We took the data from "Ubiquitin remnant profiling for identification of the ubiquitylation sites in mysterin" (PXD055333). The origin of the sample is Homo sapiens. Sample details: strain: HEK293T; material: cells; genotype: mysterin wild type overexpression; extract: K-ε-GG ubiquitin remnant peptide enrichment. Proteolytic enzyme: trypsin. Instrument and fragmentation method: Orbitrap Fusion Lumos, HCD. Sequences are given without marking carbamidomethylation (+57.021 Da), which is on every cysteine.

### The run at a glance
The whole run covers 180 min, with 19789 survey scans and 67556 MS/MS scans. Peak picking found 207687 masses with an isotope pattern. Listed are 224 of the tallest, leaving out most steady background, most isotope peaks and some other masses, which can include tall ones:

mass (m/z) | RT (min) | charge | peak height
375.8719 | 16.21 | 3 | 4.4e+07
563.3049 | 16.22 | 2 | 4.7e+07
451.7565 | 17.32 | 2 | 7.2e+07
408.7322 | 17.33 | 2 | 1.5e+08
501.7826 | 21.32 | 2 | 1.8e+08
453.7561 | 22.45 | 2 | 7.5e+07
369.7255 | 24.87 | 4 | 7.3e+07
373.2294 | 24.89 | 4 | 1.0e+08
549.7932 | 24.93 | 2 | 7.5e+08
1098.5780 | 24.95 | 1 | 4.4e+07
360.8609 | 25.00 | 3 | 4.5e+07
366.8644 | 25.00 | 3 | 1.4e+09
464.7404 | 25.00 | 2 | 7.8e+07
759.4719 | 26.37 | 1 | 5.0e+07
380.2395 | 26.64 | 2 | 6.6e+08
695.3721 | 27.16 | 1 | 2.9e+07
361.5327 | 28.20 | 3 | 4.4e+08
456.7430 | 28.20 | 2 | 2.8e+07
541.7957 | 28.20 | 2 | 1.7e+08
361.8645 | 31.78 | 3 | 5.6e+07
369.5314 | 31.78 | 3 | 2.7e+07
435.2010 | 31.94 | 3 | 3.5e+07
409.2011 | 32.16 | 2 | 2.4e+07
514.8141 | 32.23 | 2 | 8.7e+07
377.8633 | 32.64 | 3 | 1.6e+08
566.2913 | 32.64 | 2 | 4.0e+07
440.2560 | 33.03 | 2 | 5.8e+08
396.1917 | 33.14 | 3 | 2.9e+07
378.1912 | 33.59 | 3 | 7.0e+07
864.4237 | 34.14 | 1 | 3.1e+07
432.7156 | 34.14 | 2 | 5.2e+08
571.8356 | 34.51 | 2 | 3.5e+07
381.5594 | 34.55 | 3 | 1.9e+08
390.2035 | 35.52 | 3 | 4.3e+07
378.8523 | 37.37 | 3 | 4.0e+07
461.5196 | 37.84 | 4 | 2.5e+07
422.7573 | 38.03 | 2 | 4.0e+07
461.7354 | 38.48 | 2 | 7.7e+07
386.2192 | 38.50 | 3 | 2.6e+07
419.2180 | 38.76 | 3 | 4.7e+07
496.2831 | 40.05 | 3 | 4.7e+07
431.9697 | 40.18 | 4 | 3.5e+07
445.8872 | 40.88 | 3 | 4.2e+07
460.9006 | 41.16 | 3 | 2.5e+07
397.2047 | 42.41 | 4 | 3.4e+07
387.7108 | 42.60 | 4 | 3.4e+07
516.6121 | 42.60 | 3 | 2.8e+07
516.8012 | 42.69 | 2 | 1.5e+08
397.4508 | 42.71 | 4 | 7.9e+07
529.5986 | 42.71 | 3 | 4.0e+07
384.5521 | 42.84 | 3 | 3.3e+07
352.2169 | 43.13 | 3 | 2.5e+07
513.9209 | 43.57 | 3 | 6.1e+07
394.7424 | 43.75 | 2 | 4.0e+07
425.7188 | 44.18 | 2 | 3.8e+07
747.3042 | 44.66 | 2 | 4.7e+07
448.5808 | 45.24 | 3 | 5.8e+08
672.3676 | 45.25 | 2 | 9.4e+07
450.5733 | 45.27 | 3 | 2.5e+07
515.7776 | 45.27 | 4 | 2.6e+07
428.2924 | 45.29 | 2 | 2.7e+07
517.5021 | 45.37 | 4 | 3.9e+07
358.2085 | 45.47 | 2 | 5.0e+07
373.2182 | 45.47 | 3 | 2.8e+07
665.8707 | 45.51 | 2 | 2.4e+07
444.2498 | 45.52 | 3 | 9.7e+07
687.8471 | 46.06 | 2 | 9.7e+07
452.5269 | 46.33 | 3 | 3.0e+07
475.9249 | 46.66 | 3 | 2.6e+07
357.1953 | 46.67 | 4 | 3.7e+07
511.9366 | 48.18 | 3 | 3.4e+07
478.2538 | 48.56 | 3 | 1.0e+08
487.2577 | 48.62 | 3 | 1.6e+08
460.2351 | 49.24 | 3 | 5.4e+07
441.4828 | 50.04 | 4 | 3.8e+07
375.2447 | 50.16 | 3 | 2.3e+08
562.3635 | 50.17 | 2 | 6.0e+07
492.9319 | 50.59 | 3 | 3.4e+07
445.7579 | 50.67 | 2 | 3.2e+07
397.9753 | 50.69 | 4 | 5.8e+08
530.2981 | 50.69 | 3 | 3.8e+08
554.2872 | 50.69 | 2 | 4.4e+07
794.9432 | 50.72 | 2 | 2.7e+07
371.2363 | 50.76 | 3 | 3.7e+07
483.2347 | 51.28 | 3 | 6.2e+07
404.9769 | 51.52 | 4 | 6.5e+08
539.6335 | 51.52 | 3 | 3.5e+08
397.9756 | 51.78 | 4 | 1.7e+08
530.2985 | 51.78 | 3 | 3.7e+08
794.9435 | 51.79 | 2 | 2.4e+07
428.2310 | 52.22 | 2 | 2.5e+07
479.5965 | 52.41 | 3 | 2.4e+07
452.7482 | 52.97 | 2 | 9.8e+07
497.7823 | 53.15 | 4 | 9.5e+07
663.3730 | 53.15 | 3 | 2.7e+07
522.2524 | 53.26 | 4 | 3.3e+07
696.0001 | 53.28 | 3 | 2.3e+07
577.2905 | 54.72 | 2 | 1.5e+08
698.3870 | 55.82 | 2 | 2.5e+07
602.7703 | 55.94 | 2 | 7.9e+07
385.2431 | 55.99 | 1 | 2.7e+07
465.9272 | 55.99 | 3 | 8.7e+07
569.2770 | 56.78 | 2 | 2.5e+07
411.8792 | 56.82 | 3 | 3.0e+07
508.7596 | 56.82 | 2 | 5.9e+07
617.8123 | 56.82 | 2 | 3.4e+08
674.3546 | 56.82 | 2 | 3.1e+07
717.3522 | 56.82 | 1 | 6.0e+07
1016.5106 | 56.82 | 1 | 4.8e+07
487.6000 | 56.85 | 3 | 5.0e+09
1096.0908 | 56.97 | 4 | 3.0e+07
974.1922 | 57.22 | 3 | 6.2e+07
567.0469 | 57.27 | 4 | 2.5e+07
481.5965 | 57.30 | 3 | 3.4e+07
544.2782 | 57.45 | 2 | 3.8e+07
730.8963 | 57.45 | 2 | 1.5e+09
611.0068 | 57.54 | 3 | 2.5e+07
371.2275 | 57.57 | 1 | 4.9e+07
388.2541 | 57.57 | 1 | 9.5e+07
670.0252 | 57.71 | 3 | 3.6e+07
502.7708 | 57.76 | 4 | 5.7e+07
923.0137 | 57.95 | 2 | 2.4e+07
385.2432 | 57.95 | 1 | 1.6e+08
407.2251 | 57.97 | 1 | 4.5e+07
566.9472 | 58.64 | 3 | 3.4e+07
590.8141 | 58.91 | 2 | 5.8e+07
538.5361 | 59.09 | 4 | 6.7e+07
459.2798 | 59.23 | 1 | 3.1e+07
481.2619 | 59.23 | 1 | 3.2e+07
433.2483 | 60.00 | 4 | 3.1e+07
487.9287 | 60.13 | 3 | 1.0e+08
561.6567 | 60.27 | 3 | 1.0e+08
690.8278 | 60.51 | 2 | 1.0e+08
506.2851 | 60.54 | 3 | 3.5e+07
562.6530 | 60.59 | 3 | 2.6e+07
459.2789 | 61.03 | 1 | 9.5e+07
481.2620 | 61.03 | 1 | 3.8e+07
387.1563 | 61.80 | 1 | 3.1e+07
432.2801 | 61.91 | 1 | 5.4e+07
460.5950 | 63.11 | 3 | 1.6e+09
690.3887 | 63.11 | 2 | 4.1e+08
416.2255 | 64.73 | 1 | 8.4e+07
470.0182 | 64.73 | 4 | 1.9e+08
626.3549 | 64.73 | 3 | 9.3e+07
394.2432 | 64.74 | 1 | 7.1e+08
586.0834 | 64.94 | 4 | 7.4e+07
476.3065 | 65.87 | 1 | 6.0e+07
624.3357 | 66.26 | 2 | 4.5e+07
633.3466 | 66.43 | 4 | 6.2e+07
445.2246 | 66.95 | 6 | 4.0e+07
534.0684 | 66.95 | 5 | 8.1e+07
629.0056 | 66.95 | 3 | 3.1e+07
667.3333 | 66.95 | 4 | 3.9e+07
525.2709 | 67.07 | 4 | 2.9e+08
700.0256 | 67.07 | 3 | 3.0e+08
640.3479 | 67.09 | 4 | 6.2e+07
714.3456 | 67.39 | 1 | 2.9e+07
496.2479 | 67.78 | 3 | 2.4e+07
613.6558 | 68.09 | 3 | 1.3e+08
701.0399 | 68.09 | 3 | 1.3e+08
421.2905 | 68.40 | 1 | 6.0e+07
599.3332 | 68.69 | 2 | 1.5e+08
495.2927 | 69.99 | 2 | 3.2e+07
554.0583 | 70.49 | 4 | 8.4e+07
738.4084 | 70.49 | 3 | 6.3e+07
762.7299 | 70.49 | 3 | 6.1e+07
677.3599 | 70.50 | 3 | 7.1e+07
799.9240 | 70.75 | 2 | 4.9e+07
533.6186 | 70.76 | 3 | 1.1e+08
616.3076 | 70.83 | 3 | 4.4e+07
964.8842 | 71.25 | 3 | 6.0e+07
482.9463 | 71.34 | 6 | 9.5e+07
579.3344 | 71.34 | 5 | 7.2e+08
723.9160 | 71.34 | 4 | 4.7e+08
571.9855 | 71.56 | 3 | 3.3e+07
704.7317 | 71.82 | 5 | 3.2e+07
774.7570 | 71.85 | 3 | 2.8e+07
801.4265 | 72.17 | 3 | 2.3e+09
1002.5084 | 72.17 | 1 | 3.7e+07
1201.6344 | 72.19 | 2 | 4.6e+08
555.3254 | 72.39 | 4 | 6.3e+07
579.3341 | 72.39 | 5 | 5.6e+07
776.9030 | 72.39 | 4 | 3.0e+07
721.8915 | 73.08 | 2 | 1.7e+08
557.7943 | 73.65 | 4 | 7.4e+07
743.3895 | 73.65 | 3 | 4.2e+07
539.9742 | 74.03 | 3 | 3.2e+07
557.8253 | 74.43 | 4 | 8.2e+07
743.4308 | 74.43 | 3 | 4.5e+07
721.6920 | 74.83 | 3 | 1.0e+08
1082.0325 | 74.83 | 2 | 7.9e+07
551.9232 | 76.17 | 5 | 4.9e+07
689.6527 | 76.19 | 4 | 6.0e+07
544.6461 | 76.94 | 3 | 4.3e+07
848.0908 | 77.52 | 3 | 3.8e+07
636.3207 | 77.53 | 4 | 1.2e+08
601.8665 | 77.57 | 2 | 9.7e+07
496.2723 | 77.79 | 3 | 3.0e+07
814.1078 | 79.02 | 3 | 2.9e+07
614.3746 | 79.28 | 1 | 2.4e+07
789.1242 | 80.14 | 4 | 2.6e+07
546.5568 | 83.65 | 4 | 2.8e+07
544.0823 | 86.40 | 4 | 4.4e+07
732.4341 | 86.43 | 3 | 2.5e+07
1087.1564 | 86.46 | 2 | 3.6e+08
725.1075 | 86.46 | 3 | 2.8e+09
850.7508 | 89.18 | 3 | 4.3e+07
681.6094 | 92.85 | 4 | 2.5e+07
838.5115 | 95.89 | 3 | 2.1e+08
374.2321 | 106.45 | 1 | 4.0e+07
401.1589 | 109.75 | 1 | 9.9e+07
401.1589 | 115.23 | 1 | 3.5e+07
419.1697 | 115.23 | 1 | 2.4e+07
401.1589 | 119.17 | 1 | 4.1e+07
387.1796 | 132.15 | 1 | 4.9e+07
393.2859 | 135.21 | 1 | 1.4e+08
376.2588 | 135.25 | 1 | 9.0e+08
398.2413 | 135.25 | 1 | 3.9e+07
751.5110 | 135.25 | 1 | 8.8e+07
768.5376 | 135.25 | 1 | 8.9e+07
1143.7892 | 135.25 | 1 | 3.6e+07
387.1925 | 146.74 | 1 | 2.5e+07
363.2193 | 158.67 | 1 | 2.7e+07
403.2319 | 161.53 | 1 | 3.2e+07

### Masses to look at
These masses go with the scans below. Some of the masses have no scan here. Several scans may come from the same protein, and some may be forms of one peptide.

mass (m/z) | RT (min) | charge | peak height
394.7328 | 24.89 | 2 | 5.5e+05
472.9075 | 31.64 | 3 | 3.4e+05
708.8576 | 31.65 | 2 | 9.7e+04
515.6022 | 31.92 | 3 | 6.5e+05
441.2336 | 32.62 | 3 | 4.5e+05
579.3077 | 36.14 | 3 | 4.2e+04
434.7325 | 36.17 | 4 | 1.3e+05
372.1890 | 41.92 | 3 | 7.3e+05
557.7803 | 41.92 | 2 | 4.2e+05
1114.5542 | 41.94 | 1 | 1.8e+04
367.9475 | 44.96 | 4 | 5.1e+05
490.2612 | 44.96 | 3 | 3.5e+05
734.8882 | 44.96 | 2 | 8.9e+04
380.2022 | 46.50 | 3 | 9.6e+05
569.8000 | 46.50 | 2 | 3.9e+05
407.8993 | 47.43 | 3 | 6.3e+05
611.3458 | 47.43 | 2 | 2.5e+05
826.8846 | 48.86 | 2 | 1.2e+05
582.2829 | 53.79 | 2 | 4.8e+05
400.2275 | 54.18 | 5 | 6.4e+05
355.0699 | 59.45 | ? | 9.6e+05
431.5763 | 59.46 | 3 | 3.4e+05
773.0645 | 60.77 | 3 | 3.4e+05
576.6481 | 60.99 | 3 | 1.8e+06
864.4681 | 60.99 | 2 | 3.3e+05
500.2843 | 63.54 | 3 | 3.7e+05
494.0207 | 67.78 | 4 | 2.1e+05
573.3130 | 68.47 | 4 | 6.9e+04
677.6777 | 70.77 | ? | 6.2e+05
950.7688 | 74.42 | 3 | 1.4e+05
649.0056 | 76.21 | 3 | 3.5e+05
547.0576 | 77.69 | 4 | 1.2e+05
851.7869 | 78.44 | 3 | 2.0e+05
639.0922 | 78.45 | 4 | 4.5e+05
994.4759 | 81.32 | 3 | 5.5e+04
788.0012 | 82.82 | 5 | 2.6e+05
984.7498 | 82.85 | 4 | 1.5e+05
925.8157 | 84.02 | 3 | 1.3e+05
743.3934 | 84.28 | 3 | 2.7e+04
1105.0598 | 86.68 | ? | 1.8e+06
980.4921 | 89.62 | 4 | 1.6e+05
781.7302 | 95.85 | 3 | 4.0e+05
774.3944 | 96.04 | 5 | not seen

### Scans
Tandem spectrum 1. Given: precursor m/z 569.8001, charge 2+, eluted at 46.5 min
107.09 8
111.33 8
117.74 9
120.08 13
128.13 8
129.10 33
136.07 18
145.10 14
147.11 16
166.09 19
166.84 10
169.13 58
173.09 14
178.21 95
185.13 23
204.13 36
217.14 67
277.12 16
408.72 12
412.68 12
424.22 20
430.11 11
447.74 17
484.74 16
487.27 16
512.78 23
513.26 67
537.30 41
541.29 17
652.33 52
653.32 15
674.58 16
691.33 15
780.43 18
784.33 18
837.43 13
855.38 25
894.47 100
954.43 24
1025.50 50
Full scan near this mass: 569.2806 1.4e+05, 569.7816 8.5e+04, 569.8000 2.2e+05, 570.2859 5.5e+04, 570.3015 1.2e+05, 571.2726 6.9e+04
Peak annotations:
147.11	y1+ +K
204.13	y2+ +G
424.22	y4+ +GY
537.30	y5+ +L
652.33	y6+ +D
894.47	y7+ +K[+114.0429]
447.74	y7++
1025.50	y8+ +M
513.26	y8++
487.27	b3+ +LMK[+114.0429]
129.10	y1-H2O+
217.14	a2+
136.07	imm Y
Best candidate: LMK[+114.0429]DLGYGK, probability 0.99

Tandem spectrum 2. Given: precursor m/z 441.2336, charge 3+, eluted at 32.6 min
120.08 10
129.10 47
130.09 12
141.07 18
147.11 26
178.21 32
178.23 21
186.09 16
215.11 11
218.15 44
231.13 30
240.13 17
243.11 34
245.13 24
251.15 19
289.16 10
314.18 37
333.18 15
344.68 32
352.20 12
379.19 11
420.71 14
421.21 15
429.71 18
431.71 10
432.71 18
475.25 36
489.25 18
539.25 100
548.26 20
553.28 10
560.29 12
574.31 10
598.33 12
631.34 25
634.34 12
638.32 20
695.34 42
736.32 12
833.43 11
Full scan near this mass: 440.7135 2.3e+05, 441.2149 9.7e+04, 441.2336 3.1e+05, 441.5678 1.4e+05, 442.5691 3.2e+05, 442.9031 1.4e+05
Peak annotations:
147.11	y1+ +K
218.15	y2+ +A
333.18	y3+ +D
634.34	y6+ +STL
833.43	y8+ +AQ
251.15	b2+ +HL
352.20	b3+ +T
489.25	b4+ +H
245.13	b4++
560.29	b5+ +A
344.68	b6++ +Q
129.10	y1-H2O+
130.09	y1-NH3+
379.19	b7-H2O++
429.71	b8-H2O++
Best candidate: HLTHAQSTLDAK, probability 0.99
Likely interfering peptide: GGAGVGSM[+15.9949]TK [z=2] - b3+ 186.09, b4+ 243.11, y5+ 539.25, y6+ 638.32, y7+ 695.34

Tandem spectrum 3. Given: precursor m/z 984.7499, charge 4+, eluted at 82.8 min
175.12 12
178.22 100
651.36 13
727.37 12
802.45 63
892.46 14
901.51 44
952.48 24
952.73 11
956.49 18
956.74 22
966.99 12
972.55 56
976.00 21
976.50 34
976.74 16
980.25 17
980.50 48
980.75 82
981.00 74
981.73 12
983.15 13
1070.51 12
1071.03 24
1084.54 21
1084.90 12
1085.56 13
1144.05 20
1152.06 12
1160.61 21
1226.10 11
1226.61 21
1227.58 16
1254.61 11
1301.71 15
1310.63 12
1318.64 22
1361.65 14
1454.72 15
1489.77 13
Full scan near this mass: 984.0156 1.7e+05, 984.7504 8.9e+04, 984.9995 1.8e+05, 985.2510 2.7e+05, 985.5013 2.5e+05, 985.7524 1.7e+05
Peak annotations:
175.12	y1+ +R
802.45	y7+
901.51	y8+ +V
972.55	y9+ +A
1301.71	y11+ +SK[+114.0429]
651.36	y11++
956.49	y16++
952.73	y33++++
892.46	b16++
1070.51	b19++ +LQD
1152.06	b20++ +Y
1361.65	b24++
1254.61	b33+++
727.37	b13-NH3++
980.25	p-H2O++++
980.50	p-NH3++++
980.75	p-NH3++++ M+1
981.00	p-NH3++++ M+2
Best candidate: QMLQGKPLADTMRPDTLQDYFGQSK[+114.0429]AVGQDTLLR, probability 0.90

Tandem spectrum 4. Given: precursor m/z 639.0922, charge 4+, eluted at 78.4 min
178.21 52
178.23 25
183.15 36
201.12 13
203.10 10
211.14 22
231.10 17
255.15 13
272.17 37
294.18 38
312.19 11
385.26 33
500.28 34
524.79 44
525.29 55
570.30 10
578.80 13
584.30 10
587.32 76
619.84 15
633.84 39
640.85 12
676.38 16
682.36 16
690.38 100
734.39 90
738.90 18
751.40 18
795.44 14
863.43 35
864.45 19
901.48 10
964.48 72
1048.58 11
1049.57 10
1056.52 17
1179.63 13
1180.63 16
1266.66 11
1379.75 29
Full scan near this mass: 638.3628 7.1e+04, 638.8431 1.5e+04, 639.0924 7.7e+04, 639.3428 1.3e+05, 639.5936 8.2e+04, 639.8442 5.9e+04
Peak annotations:
272.17	y2+ +PR
385.26	y3+ +I
500.28	y4+ +D
587.32	y5+ +S
734.39	y6+ +F
863.43	y7+ +E
964.48	y8+ +T
201.12	b2+ +VT
1056.52	b9+
1266.66	b11+ +PI
633.84	b11++
1379.75	b12+ +L
690.38	b12++
738.90	b13++ +P
795.44	b14++ +I
255.15	y2-NH3+
578.80	y10-H2O++
901.48	b16-H2O++
183.15	internal PI-CO
203.10	internal TE-CO
211.14	internal PI
231.10	internal TE
294.18	internal PIT-H2O
312.19	internal PIT
Best candidate: VTGNFK[+114.0429]HASPILPITEFSDIPR, probability 0.99

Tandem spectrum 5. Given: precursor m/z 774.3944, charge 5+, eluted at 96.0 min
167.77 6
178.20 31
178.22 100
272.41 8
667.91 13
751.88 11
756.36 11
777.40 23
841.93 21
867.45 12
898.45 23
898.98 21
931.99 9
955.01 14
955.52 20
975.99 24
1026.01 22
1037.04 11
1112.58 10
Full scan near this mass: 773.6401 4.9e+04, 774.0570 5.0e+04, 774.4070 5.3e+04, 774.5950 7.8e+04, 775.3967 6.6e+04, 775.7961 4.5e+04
Peak annotations:
777.40	y13++
841.93	y14++ +E
898.45	y15++ +L
955.01	y16++ +L
751.88	b12++
955.52	y16++ M+1
Best candidate: QEVKEK[+114.0429]EADFLAQEAQLLEELEASHITEQQLR via the M+1 peak, probability 0.30; alternatively QEVK[+114.0429]EKEADFLAQEAQLLEELEASHITEQQLR via the M+1 peak, probability 0.30; alternatively another sequence or form, probability 0.40
Positional isomers that this scan does not fully resolve.

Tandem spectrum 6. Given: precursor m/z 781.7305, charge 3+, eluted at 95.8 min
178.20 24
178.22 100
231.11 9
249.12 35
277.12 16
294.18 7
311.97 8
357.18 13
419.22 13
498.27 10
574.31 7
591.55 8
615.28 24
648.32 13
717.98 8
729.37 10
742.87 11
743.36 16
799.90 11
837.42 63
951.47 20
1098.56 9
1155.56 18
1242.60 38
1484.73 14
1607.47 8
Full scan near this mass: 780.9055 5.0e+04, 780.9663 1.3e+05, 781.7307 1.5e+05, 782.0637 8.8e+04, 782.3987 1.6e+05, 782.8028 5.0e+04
Peak annotations:
294.18	y2+ +FK
498.27	y4+ +GF
837.42	y7+ +PNQ
419.22	y7++
951.47	y8+ +N
1098.56	y9+ +F
1155.56	y10+ +G
1242.60	y11+ +S
1484.73	y12+ +K[+114.0429]
742.87	y12++
277.12	b2+ +EF
615.28	b5-H2O+
249.12	a2+
357.18	internal LNE
Best candidate: EFLNELLK[+114.0429]SGFNPNQGFFK, probability 0.99

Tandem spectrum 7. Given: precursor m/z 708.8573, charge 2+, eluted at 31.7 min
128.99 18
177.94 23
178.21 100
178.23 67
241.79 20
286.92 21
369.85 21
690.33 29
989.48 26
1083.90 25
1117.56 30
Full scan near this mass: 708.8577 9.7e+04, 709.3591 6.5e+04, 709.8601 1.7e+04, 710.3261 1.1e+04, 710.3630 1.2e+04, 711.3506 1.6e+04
Peak annotations:
690.33	y6+
989.48	y9+ +AEV
1117.56	y10+ +Q
Best candidate: GK[+114.0429]QAEVANQETK, probability 0.90

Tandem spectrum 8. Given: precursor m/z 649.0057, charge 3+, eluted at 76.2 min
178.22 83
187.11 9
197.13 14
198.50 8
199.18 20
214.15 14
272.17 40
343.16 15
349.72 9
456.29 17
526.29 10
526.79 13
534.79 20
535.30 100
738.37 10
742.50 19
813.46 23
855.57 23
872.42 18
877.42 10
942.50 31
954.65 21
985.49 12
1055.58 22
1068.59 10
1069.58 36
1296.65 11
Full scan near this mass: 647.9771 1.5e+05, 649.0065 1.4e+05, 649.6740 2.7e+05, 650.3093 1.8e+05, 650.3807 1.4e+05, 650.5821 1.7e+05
Peak annotations:
272.17	y2+ +PR
456.29	y4+ +AL
349.72	y5++ +K[+114.0429]
813.46	y6+ +D
942.50	y7+ +E
1055.58	y8+ +L
738.37	y12++
872.42	b8-H2O+
985.49	b9-H2O+
877.42	b15-NH3++
214.15	a2+
Best candidate: QLLDSEGFLEDK[+114.0429]ALPR, probability 0.90

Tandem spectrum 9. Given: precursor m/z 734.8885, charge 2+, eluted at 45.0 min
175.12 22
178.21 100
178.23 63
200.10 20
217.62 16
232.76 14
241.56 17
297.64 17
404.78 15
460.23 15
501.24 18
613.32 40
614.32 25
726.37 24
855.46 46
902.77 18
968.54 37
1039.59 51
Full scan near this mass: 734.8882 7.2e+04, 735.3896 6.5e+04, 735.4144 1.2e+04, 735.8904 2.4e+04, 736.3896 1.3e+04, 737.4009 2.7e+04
Peak annotations:
175.12	y1+ +R
613.32	y5+
855.46	y6+ +K[+114.0429]
968.54	y7+ +I
1039.59	y8+ +A
501.24	b5+
614.32	b6+ +I
726.37	p-NH3++
200.10	internal AQ
Best candidate: ETAQAIK[+114.0429]GMHIR, probability 0.90

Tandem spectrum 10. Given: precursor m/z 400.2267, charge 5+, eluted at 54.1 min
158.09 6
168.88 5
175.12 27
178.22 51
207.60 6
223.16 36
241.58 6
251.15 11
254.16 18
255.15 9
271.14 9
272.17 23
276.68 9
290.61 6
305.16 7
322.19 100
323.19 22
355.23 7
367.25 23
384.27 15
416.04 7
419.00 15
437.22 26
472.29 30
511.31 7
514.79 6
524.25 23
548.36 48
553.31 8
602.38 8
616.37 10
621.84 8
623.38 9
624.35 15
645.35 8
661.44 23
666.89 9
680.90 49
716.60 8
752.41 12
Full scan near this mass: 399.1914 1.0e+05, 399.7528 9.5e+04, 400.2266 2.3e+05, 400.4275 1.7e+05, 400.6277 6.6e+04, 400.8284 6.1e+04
Peak annotations:
175.12	y1+ +R
322.19	y2+ +F
437.22	y3+ +D
524.25	y4+ +S
254.16	b2+ +RP
367.25	b3+ +I
511.31	b9++
616.37	b11++ +PL
680.90	b12++ +E
158.09	y1-NH3+
305.16	y2-NH3+
621.84	y11-H2O++
Best candidate: RPIK[+114.0429]GAAGRPLELSDFR, probability 0.99

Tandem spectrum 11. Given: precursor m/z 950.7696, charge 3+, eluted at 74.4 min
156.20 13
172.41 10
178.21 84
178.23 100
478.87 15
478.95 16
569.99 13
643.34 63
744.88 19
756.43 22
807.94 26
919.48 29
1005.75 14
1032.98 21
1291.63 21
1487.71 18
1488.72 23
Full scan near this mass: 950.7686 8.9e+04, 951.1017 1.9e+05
Peak annotations:
643.34	y5+
756.43	y6+ +L
919.48	y7+ +Y
1291.63	y10+ +DQE
1487.71	y12+ +PV
1488.72	y12+ M+1
Best candidate: GYK[+114.0429]YNPM[+15.9949]YSEPVDQEYLPEELR, probability 0.60; alternatively another sequence or form, probability 0.40

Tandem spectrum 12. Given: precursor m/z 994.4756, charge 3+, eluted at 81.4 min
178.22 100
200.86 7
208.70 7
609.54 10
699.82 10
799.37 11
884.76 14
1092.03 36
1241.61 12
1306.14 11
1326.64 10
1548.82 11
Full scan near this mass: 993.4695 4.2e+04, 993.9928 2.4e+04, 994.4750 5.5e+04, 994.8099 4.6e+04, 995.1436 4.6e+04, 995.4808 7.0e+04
Peak annotations:
699.82	y12++
1092.03	y19++
1241.61	y21++ +GK[+114.0429]
799.37	b6+
Best candidate: [-17.0265]-QM[+15.9949]LQGK[+114.0429]PLADTMRPDTLQDYFGQSK, probability 0.60; alternatively another sequence or form, probability 0.40

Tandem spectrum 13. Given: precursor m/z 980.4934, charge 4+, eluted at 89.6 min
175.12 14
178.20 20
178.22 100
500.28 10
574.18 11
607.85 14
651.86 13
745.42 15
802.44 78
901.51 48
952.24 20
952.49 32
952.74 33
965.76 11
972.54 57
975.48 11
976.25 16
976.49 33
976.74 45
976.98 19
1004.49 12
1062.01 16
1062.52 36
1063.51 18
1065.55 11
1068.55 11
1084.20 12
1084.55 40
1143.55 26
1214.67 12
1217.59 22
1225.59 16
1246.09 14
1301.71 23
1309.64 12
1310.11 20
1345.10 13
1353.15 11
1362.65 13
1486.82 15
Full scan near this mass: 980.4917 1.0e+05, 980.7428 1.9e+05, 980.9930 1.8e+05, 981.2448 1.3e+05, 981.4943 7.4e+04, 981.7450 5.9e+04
Relative to scan 3, the neutral mass is about 17.03 Da lighter. Recurring here: scan 3's y1+, y7+, y8+, y9+, y11+ and y33++++. Moved by the same mass, divided by the ion's charge: scan 3's b19++ to 1062.01, b20++ to 1143.55, b24++ to 1353.15.
Peak annotations:
175.12	y1+ +R
745.42	y6+
802.44	y7+ +G
901.51	y8+ +V
972.54	y9+ +A
1214.67	y10+ +K[+114.0429]
607.85	y10++
1301.71	y11+ +S
1486.82	y13+ +GQ
1084.20	y28+++
952.74	y33++++
1065.55	b10+
1004.49	b18++
1062.01	b19++ +D
1143.55	b20++ +Y
1309.64	b23++ +FGQ
1353.15	b24++ +S
1068.55	y18-NH3++
976.25	p-NH3++++
500.28	internal SK[+114.0429]AV
1062.52	b19++ M+1
1084.55	y28+++ M+1
Best candidate: [-17.0265]-QMLQGKPLADTMRPDTLQDYFGQSK[+114.0429]AVGQDTLLR, probability 0.90

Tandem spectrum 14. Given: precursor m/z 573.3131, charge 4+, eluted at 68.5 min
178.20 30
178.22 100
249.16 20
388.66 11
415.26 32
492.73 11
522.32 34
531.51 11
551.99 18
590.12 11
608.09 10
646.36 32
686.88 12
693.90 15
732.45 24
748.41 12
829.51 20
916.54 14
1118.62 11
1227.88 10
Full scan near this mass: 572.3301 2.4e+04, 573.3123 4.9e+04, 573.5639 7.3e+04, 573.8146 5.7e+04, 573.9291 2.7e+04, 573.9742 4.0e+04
Peak annotations:
522.32	y4+
732.45	y6+ +PI
829.51	y7+ +P
415.26	y7++
916.54	y8+ +S
249.16	a2+
Best candidate: YLDNVVNK[+114.0429]QSVSPPIPHLR, probability 0.60; alternatively another sequence or form, probability 0.40

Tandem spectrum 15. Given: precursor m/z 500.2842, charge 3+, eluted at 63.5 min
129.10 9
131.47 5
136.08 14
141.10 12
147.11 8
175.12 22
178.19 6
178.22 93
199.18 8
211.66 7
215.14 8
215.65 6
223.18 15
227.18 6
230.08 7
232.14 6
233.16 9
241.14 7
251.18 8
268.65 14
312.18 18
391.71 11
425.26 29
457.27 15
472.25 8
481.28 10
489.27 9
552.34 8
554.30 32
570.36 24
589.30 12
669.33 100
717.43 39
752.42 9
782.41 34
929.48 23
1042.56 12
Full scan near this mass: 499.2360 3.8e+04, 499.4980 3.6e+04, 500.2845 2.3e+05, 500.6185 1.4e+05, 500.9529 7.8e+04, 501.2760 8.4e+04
Peak annotations:
175.12	y1+ +R
312.18	y2+ +H
425.26	y3+ +I
554.30	y4+ +E
669.33	y5+ +D
782.41	y6+ +I
391.71	y6++
929.48	y7+ +F
1042.56	y8+ +L
457.27	b3+ +K[+114.0429]TI
570.36	b4+ +L
717.43	b5+ +F
268.65	y4-H2O++
552.34	b4-H2O+
199.18	internal IL-CO
215.14	internal TI
227.18	internal IL
489.27	internal LFID
Best candidate: K[+114.0429]TILFIDEIHR, probability 0.99

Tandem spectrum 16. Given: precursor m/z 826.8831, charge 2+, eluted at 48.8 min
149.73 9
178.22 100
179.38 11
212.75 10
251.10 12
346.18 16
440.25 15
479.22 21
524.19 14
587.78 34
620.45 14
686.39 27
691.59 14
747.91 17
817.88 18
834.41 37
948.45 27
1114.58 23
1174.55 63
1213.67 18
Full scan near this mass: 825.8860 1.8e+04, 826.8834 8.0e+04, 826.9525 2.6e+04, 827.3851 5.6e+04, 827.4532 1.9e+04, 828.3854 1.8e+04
Peak annotations:
834.41	y6+
948.45	y7+ +N
1174.55	y9+ +PE
587.78	y9++
251.10	b2+ +YS
479.22	b4+ +LD
346.18	b3-H2O+
817.88	p-H2O++
Best candidate: YSLDPENPTK[+114.0429]SCK, probability 0.85; alternatively YSLDPENPTKSCK[+114.0429], probability 0.05
Positional isomers that this scan does not fully resolve.

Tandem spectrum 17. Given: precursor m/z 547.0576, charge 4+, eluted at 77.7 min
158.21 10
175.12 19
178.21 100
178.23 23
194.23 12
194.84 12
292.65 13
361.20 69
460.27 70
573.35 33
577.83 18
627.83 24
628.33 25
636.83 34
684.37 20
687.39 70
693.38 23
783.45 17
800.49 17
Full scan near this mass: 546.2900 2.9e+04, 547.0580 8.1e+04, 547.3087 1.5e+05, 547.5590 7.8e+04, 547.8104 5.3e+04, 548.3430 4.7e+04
Peak annotations:
175.12	y1+ +R
361.20	y2+ +W
460.27	y3+ +V
573.35	y4+ +L
687.39	y5+ +N
800.49	y6+ +L
636.83	b10++
693.38	b11++ +L
783.45	y6-NH3+
627.83	b10-H2O++
628.33	b10-NH3++
684.37	b11-H2O++
Best candidate: K[+114.0429]LDTKQQTNTLLNLVWR, probability 0.45; alternatively KLDTK[+114.0429]QQTNTLLNLVWR, probability 0.40
Positional isomers that this scan does not fully resolve.

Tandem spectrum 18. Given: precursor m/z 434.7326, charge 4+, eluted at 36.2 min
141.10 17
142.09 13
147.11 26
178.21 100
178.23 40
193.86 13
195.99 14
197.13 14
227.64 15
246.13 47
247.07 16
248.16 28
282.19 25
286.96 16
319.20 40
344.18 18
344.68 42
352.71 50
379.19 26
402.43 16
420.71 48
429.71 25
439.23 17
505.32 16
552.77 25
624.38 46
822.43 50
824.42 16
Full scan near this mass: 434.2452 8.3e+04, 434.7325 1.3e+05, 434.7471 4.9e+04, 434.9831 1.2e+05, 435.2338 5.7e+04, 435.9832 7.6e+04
Peak annotations:
147.11	y1+ +K
248.16	y2+ +T
319.20	y3+ +A
344.68	b6++
552.77	b10++
379.19	b7-H2O++
429.71	b8-H2O++
Best candidate: HLTHAQSTLDAK[+114.0429]ATK, probability 0.90

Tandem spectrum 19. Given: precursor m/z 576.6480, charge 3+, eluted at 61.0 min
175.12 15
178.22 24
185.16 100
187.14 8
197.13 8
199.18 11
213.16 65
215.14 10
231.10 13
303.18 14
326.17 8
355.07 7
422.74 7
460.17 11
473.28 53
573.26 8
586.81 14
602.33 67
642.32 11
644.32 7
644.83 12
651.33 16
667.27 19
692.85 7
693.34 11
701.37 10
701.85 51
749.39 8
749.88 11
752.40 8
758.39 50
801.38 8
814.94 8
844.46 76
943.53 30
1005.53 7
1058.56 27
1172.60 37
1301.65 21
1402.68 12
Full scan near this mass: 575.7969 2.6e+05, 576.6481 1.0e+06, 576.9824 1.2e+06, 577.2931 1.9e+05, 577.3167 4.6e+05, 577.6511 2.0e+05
Peak annotations:
175.12	y1+ +R
303.18	y2+ +Q
473.28	y4+ +GL
602.33	y5+ +E
844.46	y6+ +K[+114.0429]
422.74	y6++
943.53	y7+ +V
1058.56	y8+ +D
1172.60	y9+ +N
586.81	y9++
1301.65	y10+ +E
651.33	y10++
1402.68	y11+ +T
701.85	y11++
758.39	y12++ +I
814.94	y13++ +L
213.16	b2+ +VL
642.32	y10-H2O++
692.85	y11-H2O++
693.34	y11-NH3++
749.39	y12-H2O++
749.88	y12-NH3++
185.16	a2+
187.14	internal IT-CO
197.13	internal IT-H2O
215.14	internal IT
231.10	internal TE
460.17	internal TEND
Best candidate: VLITENDVK[+114.0429]EGLQR, probability 0.99

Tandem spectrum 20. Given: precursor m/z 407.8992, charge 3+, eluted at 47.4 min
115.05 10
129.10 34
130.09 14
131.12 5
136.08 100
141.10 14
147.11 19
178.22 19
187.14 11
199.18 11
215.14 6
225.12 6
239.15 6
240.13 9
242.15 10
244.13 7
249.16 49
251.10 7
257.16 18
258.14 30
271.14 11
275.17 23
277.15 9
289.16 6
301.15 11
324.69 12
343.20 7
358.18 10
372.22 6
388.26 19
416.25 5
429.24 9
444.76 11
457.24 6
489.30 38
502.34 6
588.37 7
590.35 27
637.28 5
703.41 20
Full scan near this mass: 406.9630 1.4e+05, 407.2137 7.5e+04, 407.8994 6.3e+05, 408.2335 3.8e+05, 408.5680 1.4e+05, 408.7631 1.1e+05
Peak annotations:
147.11	y1+ +K
275.17	y2+ +Q
388.26	y3+ +L
489.30	y4+ +T
588.37	y5+ +V
703.41	y6+ +D
277.15	b2+ +YL
129.10	y1-H2O+
130.09	y1-NH3+
257.16	y2-H2O+
258.14	y2-NH3+
343.20	y6-H2O++
249.16	a2+
187.14	internal TL-CO
215.14	internal TL
242.15	internal LQ
457.24	internal K[+114.0429]DV
136.08	imm Y
Best candidate: YLK[+114.0429]DVTLQK, probability 0.99

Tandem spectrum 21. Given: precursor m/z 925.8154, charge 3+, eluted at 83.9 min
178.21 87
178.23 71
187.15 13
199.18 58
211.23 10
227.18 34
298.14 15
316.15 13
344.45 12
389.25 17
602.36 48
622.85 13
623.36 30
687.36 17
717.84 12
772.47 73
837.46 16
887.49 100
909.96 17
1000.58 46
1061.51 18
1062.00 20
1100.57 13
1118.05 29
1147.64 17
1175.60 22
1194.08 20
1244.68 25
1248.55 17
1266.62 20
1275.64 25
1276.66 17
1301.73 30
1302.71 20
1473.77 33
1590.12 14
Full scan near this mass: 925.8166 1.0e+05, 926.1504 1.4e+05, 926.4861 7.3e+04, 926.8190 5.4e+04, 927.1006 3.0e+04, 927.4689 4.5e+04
Peak annotations:
389.25	y3+ +TIR
602.36	y5+ +NV
772.47	y7+ +GI
887.49	y8+ +D
1000.58	y9+ +L
1147.64	y10+ +F
1244.68	y11+ +P
622.85	y11++
1301.73	y12+ +G
1473.77	y14+ +GD
1100.57	y19++
227.18	b2+ +LI
1266.62	y22-NH3++
199.18	a2+
Best candidate: LIYADK[+114.0429]QEVQGDGPFLDGINVTIR, probability 0.90

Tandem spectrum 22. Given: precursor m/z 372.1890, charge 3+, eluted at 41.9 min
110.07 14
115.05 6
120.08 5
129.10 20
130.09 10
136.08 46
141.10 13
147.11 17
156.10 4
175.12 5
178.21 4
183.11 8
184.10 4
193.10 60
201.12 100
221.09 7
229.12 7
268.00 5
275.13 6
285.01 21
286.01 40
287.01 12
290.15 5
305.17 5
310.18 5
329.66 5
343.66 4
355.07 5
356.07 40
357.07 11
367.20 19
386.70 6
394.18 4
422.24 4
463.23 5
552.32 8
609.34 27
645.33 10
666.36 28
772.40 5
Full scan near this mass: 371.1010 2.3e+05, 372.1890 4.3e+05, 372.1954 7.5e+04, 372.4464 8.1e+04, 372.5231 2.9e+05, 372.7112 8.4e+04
Peak annotations:
147.11	y1+ +K
310.18	y2+ +Y
367.20	y3+ +G
609.34	y4+ +K[+114.0429]
305.17	y4++
666.36	y5+ +G
229.12	b2+ +DL
129.10	y1-H2O+
130.09	y1-NH3+
201.12	a2+
193.10	internal GY-CO
221.09	internal GY
463.23	internal YGK[+114.0429]
136.08	imm Y
Best candidate: DLGYGK[+114.0429]GYK, probability 0.99

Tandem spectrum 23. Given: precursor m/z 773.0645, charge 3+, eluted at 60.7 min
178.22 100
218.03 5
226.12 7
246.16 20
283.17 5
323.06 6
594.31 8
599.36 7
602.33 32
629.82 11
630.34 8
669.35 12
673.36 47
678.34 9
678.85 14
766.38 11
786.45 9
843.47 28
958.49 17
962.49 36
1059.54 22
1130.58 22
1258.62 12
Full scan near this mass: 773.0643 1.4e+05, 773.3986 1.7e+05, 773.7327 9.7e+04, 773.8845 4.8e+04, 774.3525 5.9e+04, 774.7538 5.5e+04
Peak annotations:
246.16	y2+ +AR
602.33	y6+
673.36	y7+ +A
786.45	y8+ +L
843.47	y9+ +G
958.49	y10+ +D
1130.58	y12+ +AT
678.34	y14++ +PQ
599.36	b4+
962.49	b7+ +YEA
1059.54	b8+ +P
594.31	b9++ +Q
1258.62	b10+ +A
629.82	b10++
766.38	b13++ +TDG
669.35	y14-H2O++
226.12	internal PQ
Best candidate: KEVK[+114.0429]YEAPQATDGLAGALDAR, probability 0.60; alternatively K[+114.0429]EVKYEAPQATDGLAGALDAR, probability 0.40
Positional isomers that this scan does not fully resolve.

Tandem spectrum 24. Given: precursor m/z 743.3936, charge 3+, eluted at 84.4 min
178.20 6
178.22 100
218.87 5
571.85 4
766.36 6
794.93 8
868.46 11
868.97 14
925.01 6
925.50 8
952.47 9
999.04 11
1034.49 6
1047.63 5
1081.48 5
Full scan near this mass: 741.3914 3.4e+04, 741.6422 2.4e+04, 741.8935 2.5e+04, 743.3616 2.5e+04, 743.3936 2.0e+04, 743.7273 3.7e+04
Peak annotations:
794.93	y12++
868.46	y13++ +F
925.01	y14++ +L
868.97	y13++ M+1
925.50	y14++ M+1
Best candidate: MTFLFANLK[+114.0429]DRDFLVQR, probability 0.60; alternatively another sequence or form, probability 0.40

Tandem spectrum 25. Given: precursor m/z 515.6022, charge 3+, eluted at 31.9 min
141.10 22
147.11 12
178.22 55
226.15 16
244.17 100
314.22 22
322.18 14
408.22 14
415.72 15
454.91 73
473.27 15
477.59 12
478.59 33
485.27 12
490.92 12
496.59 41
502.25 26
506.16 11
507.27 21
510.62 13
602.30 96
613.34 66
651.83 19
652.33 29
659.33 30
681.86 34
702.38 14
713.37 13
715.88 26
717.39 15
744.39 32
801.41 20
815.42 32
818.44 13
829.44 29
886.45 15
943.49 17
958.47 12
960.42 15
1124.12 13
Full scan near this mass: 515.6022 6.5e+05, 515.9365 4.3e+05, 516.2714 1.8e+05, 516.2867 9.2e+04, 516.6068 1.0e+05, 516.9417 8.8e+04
Peak annotations:
147.11	y1+ +K
244.17	y2+ +P
502.25	y4+ +EE
744.39	y5+ +K[+114.0429]
815.42	y6+ +A
408.22	y6++
886.45	y7+ +A
943.49	y8+ +G
473.27	b5+
659.33	b7+ +EG
801.41	b9+ +AA
226.15	y2-H2O+
Best candidate: KVSSAEGAAK[+114.0429]EEPK, probability 0.99

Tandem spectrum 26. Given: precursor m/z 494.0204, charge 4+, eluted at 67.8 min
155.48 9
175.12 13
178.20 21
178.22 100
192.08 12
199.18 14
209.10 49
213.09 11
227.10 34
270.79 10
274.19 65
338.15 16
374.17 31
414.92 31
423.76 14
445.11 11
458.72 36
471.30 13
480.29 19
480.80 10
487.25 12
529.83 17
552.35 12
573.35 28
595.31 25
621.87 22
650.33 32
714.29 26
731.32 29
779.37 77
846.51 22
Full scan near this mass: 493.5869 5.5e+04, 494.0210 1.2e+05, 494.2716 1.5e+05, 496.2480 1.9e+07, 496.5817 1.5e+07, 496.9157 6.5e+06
Peak annotations:
846.51	y6+
423.76	y6++
480.29	y7++ +L
529.83	y8++ +V
573.35	y9++ +S
621.87	y10++ +P
414.92	y10+++
227.10	b2+ +PE
374.17	b3+ +F
487.25	b4+ +L
731.32	b6+ +ED
471.30	y7-H2O++
Best candidate: PEFLEDPSVLTK[+114.0429]DKLK, probability 0.50; alternatively PEFLEDPSVLTKDK[+114.0429]LK, probability 0.45
Positional isomers that this scan does not fully resolve.

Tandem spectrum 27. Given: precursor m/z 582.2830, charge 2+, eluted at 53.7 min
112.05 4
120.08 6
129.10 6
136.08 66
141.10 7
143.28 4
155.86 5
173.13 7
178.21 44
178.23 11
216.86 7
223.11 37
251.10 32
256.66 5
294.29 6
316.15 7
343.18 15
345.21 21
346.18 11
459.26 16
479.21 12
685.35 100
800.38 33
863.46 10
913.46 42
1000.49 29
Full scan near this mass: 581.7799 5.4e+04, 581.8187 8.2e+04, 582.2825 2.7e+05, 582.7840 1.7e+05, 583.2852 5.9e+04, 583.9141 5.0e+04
Against scan 16, this peptide measures about 489.20 Da lighter. Shared peaks include that scan's b2+ and b4+. Moved by the same mass, divided by the ion's charge: scan 16's y6+ to 345.21 (y3+ here), y7+ to 459.26 (y4+ here), y9+ to 685.35 (y6+ here), y9++ to 343.18 (y6++ here).
Peak annotations:
345.21	y3+ +PTK
459.26	y4+ +N
685.35	y6+ +PE
343.18	y6++
800.38	y7+ +D
913.46	y8+ +L
1000.49	y9+ +S
251.10	b2+ +YS
479.21	b4+ +LD
129.10	y1-H2O+
346.18	b3-H2O+
223.11	a2+
136.08	imm Y
Best candidate: YSLDPENPTK, probability 0.99

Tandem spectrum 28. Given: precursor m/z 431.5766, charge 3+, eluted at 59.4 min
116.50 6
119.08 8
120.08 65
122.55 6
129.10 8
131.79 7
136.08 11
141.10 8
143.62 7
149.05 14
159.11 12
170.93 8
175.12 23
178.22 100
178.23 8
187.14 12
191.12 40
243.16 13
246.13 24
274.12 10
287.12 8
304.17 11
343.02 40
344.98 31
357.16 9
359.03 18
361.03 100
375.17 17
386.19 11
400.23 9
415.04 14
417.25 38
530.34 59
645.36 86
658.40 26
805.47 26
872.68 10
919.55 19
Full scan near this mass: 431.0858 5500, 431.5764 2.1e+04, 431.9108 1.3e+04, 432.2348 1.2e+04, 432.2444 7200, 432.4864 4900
Peak annotations:
175.12	y1+ +R
417.25	y2+ +K[+114.0429]
530.34	y3+ +I
658.40	y4+ +Q
805.47	y5+ +F
375.17	b3+ +LTC
400.23	y2-NH3+
357.16	b3-H2O+
187.14	a2+
120.08	imm F
Best candidate: LTCLFQIK[+114.0429]R, probability 0.99

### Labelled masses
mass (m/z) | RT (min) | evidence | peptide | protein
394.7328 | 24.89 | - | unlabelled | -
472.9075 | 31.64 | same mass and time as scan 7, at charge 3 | GK[+114.0429]QAEVANQETK | HMGN1
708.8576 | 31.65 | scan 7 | GK[+114.0429]QAEVANQETK | HMGN1
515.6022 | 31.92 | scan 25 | KVSSAEGAAK[+114.0429]EEPK | HMGN1
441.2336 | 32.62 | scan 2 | HLTHAQSTLDAK | EBP
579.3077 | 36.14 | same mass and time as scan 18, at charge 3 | HLTHAQSTLDAK[+114.0429]ATK | EBP
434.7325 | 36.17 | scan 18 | HLTHAQSTLDAK[+114.0429]ATK | EBP
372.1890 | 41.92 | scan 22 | DLGYGK[+114.0429]GYK | WRNIP1
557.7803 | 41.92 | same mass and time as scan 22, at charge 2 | DLGYGK[+114.0429]GYK | WRNIP1
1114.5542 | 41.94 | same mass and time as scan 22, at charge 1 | DLGYGK[+114.0429]GYK | WRNIP1
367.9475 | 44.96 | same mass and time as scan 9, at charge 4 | ETAQAIK[+114.0429]GMHIR | RPL17
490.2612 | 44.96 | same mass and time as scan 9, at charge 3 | ETAQAIK[+114.0429]GMHIR | RPL17
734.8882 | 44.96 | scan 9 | ETAQAIK[+114.0429]GMHIR | RPL17
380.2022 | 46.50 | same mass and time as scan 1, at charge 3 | LMK[+114.0429]DLGYGK | WRNIP1
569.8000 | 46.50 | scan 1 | LMK[+114.0429]DLGYGK | WRNIP1
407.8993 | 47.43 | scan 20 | YLK[+114.0429]DVTLQK | RPL17
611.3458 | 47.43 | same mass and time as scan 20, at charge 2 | YLK[+114.0429]DVTLQK | RPL17
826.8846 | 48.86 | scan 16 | YSLDPENPTK[+114.0429]SCK (site uncertain) | RPL17
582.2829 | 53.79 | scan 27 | YSLDPENPTK | RPL17
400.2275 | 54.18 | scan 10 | RPIK[+114.0429]GAAGRPLELSDFR | TMPO
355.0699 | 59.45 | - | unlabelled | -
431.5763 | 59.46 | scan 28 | LTCLFQIK[+114.0429]R | UBE3C
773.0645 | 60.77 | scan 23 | KEVK[+114.0429]YEAPQATDGLAGALDAR (site uncertain) | TOM1
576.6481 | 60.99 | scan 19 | VLITENDVK[+114.0429]EGLQR | WRNIP1
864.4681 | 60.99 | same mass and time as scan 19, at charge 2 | VLITENDVK[+114.0429]EGLQR | WRNIP1
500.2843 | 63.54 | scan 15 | K[+114.0429]TILFIDEIHR | WRNIP1
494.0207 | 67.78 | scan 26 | PEFLEDPSVLTK[+114.0429]DKLK (site uncertain) | TMPO
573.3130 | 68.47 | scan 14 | YLDNVVNK[+114.0429]QSVSPPIPHLR (uncertain) | TBC1D9B, if the peptide is right
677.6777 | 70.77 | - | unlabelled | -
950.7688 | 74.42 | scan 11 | GYK[+114.0429]YNPM[+15.9949]YSEPVDQEYLPEELR (uncertain) | WRNIP1, if the peptide is right
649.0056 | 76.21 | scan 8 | QLLDSEGFLEDK[+114.0429]ALPR | TBC1D9B
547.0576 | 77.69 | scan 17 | K[+114.0429]LDTKQQTNTLLNLVWR (site uncertain) | UBE3C
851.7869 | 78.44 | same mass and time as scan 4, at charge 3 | VTGNFK[+114.0429]HASPILPITEFSDIPR | TMPO
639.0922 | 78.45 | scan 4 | VTGNFK[+114.0429]HASPILPITEFSDIPR | TMPO
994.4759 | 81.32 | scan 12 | [-17.0265]-QM[+15.9949]LQGK[+114.0429]PLADTMRPDTLQDYFGQSK (uncertain) | WRNIP1, if the peptide is right
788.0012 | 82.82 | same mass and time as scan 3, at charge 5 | QMLQGKPLADTMRPDTLQDYFGQSK[+114.0429]AVGQDTLLR | WRNIP1
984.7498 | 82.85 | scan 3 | QMLQGKPLADTMRPDTLQDYFGQSK[+114.0429]AVGQDTLLR | WRNIP1
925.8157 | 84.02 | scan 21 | LIYADK[+114.0429]QEVQGDGPFLDGINVTIR | UBE3C
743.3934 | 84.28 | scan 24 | MTFLFANLK[+114.0429]DRDFLVQR (uncertain) | TBC1D9B (or a close relative), if the peptide is right
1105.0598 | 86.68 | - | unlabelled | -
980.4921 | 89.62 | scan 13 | [-17.0265]-QMLQGKPLADTMRPDTLQDYFGQSK[+114.0429]AVGQDTLLR | WRNIP1
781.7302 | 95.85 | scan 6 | EFLNELLK[+114.0429]SGFNPNQGFFK | UBE3C
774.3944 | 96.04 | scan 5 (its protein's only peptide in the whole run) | QEVKEK[+114.0429]EADFLAQEAQLLEELEASHITEQQLR via the M+1 peak (only a guess) | CEP250, if the peptide is right (rests on one peptide)

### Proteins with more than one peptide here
- Scans 1, 3, 13, 15, 19 and 22: 5 peptides of ATPase WRNIP1 (WRNIP1, Q96S55). These scans cover residues 220-253, 322-332, 474-487 and 625-636 of its 665 residues. Scans 11 and 12 may belong here too.
- Scans 2 and 18: 2 peptides of 3-beta-hydroxysteroid-Delta(8),Delta(7)-isomerase (EBP, Q15125). These scans cover residues 210-224 of its 230 residues.
- Scans 4, 10 and 26: 3 peptides of Lamina-associated polypeptide 2, isoforms beta/gamma (TMPO, P42167). These scans cover residues 2-17, 298-319 and 365-381 of its 454 residues.
- Scans 6, 17, 21 and 28: 4 peptides of Ubiquitin-protein ligase E3C (UBE3C, Q15386). These scans cover residues 138-146, 398-414, 705-728 and 775-793 of its 1083 residues.
- Scans 7 and 25: 2 peptides of Non-histone chromosomal protein HMG-14 (HMGN1, P05114). These scans cover residues 5-18 and 60-71 of its 100 residues.
- Scans 9, 16, 20 and 27: 4 peptides of Large ribosomal subunit protein uL22 (RPL17, P18621). These scans cover residues 4-16, 31-42 and 47-55 of its 184 residues.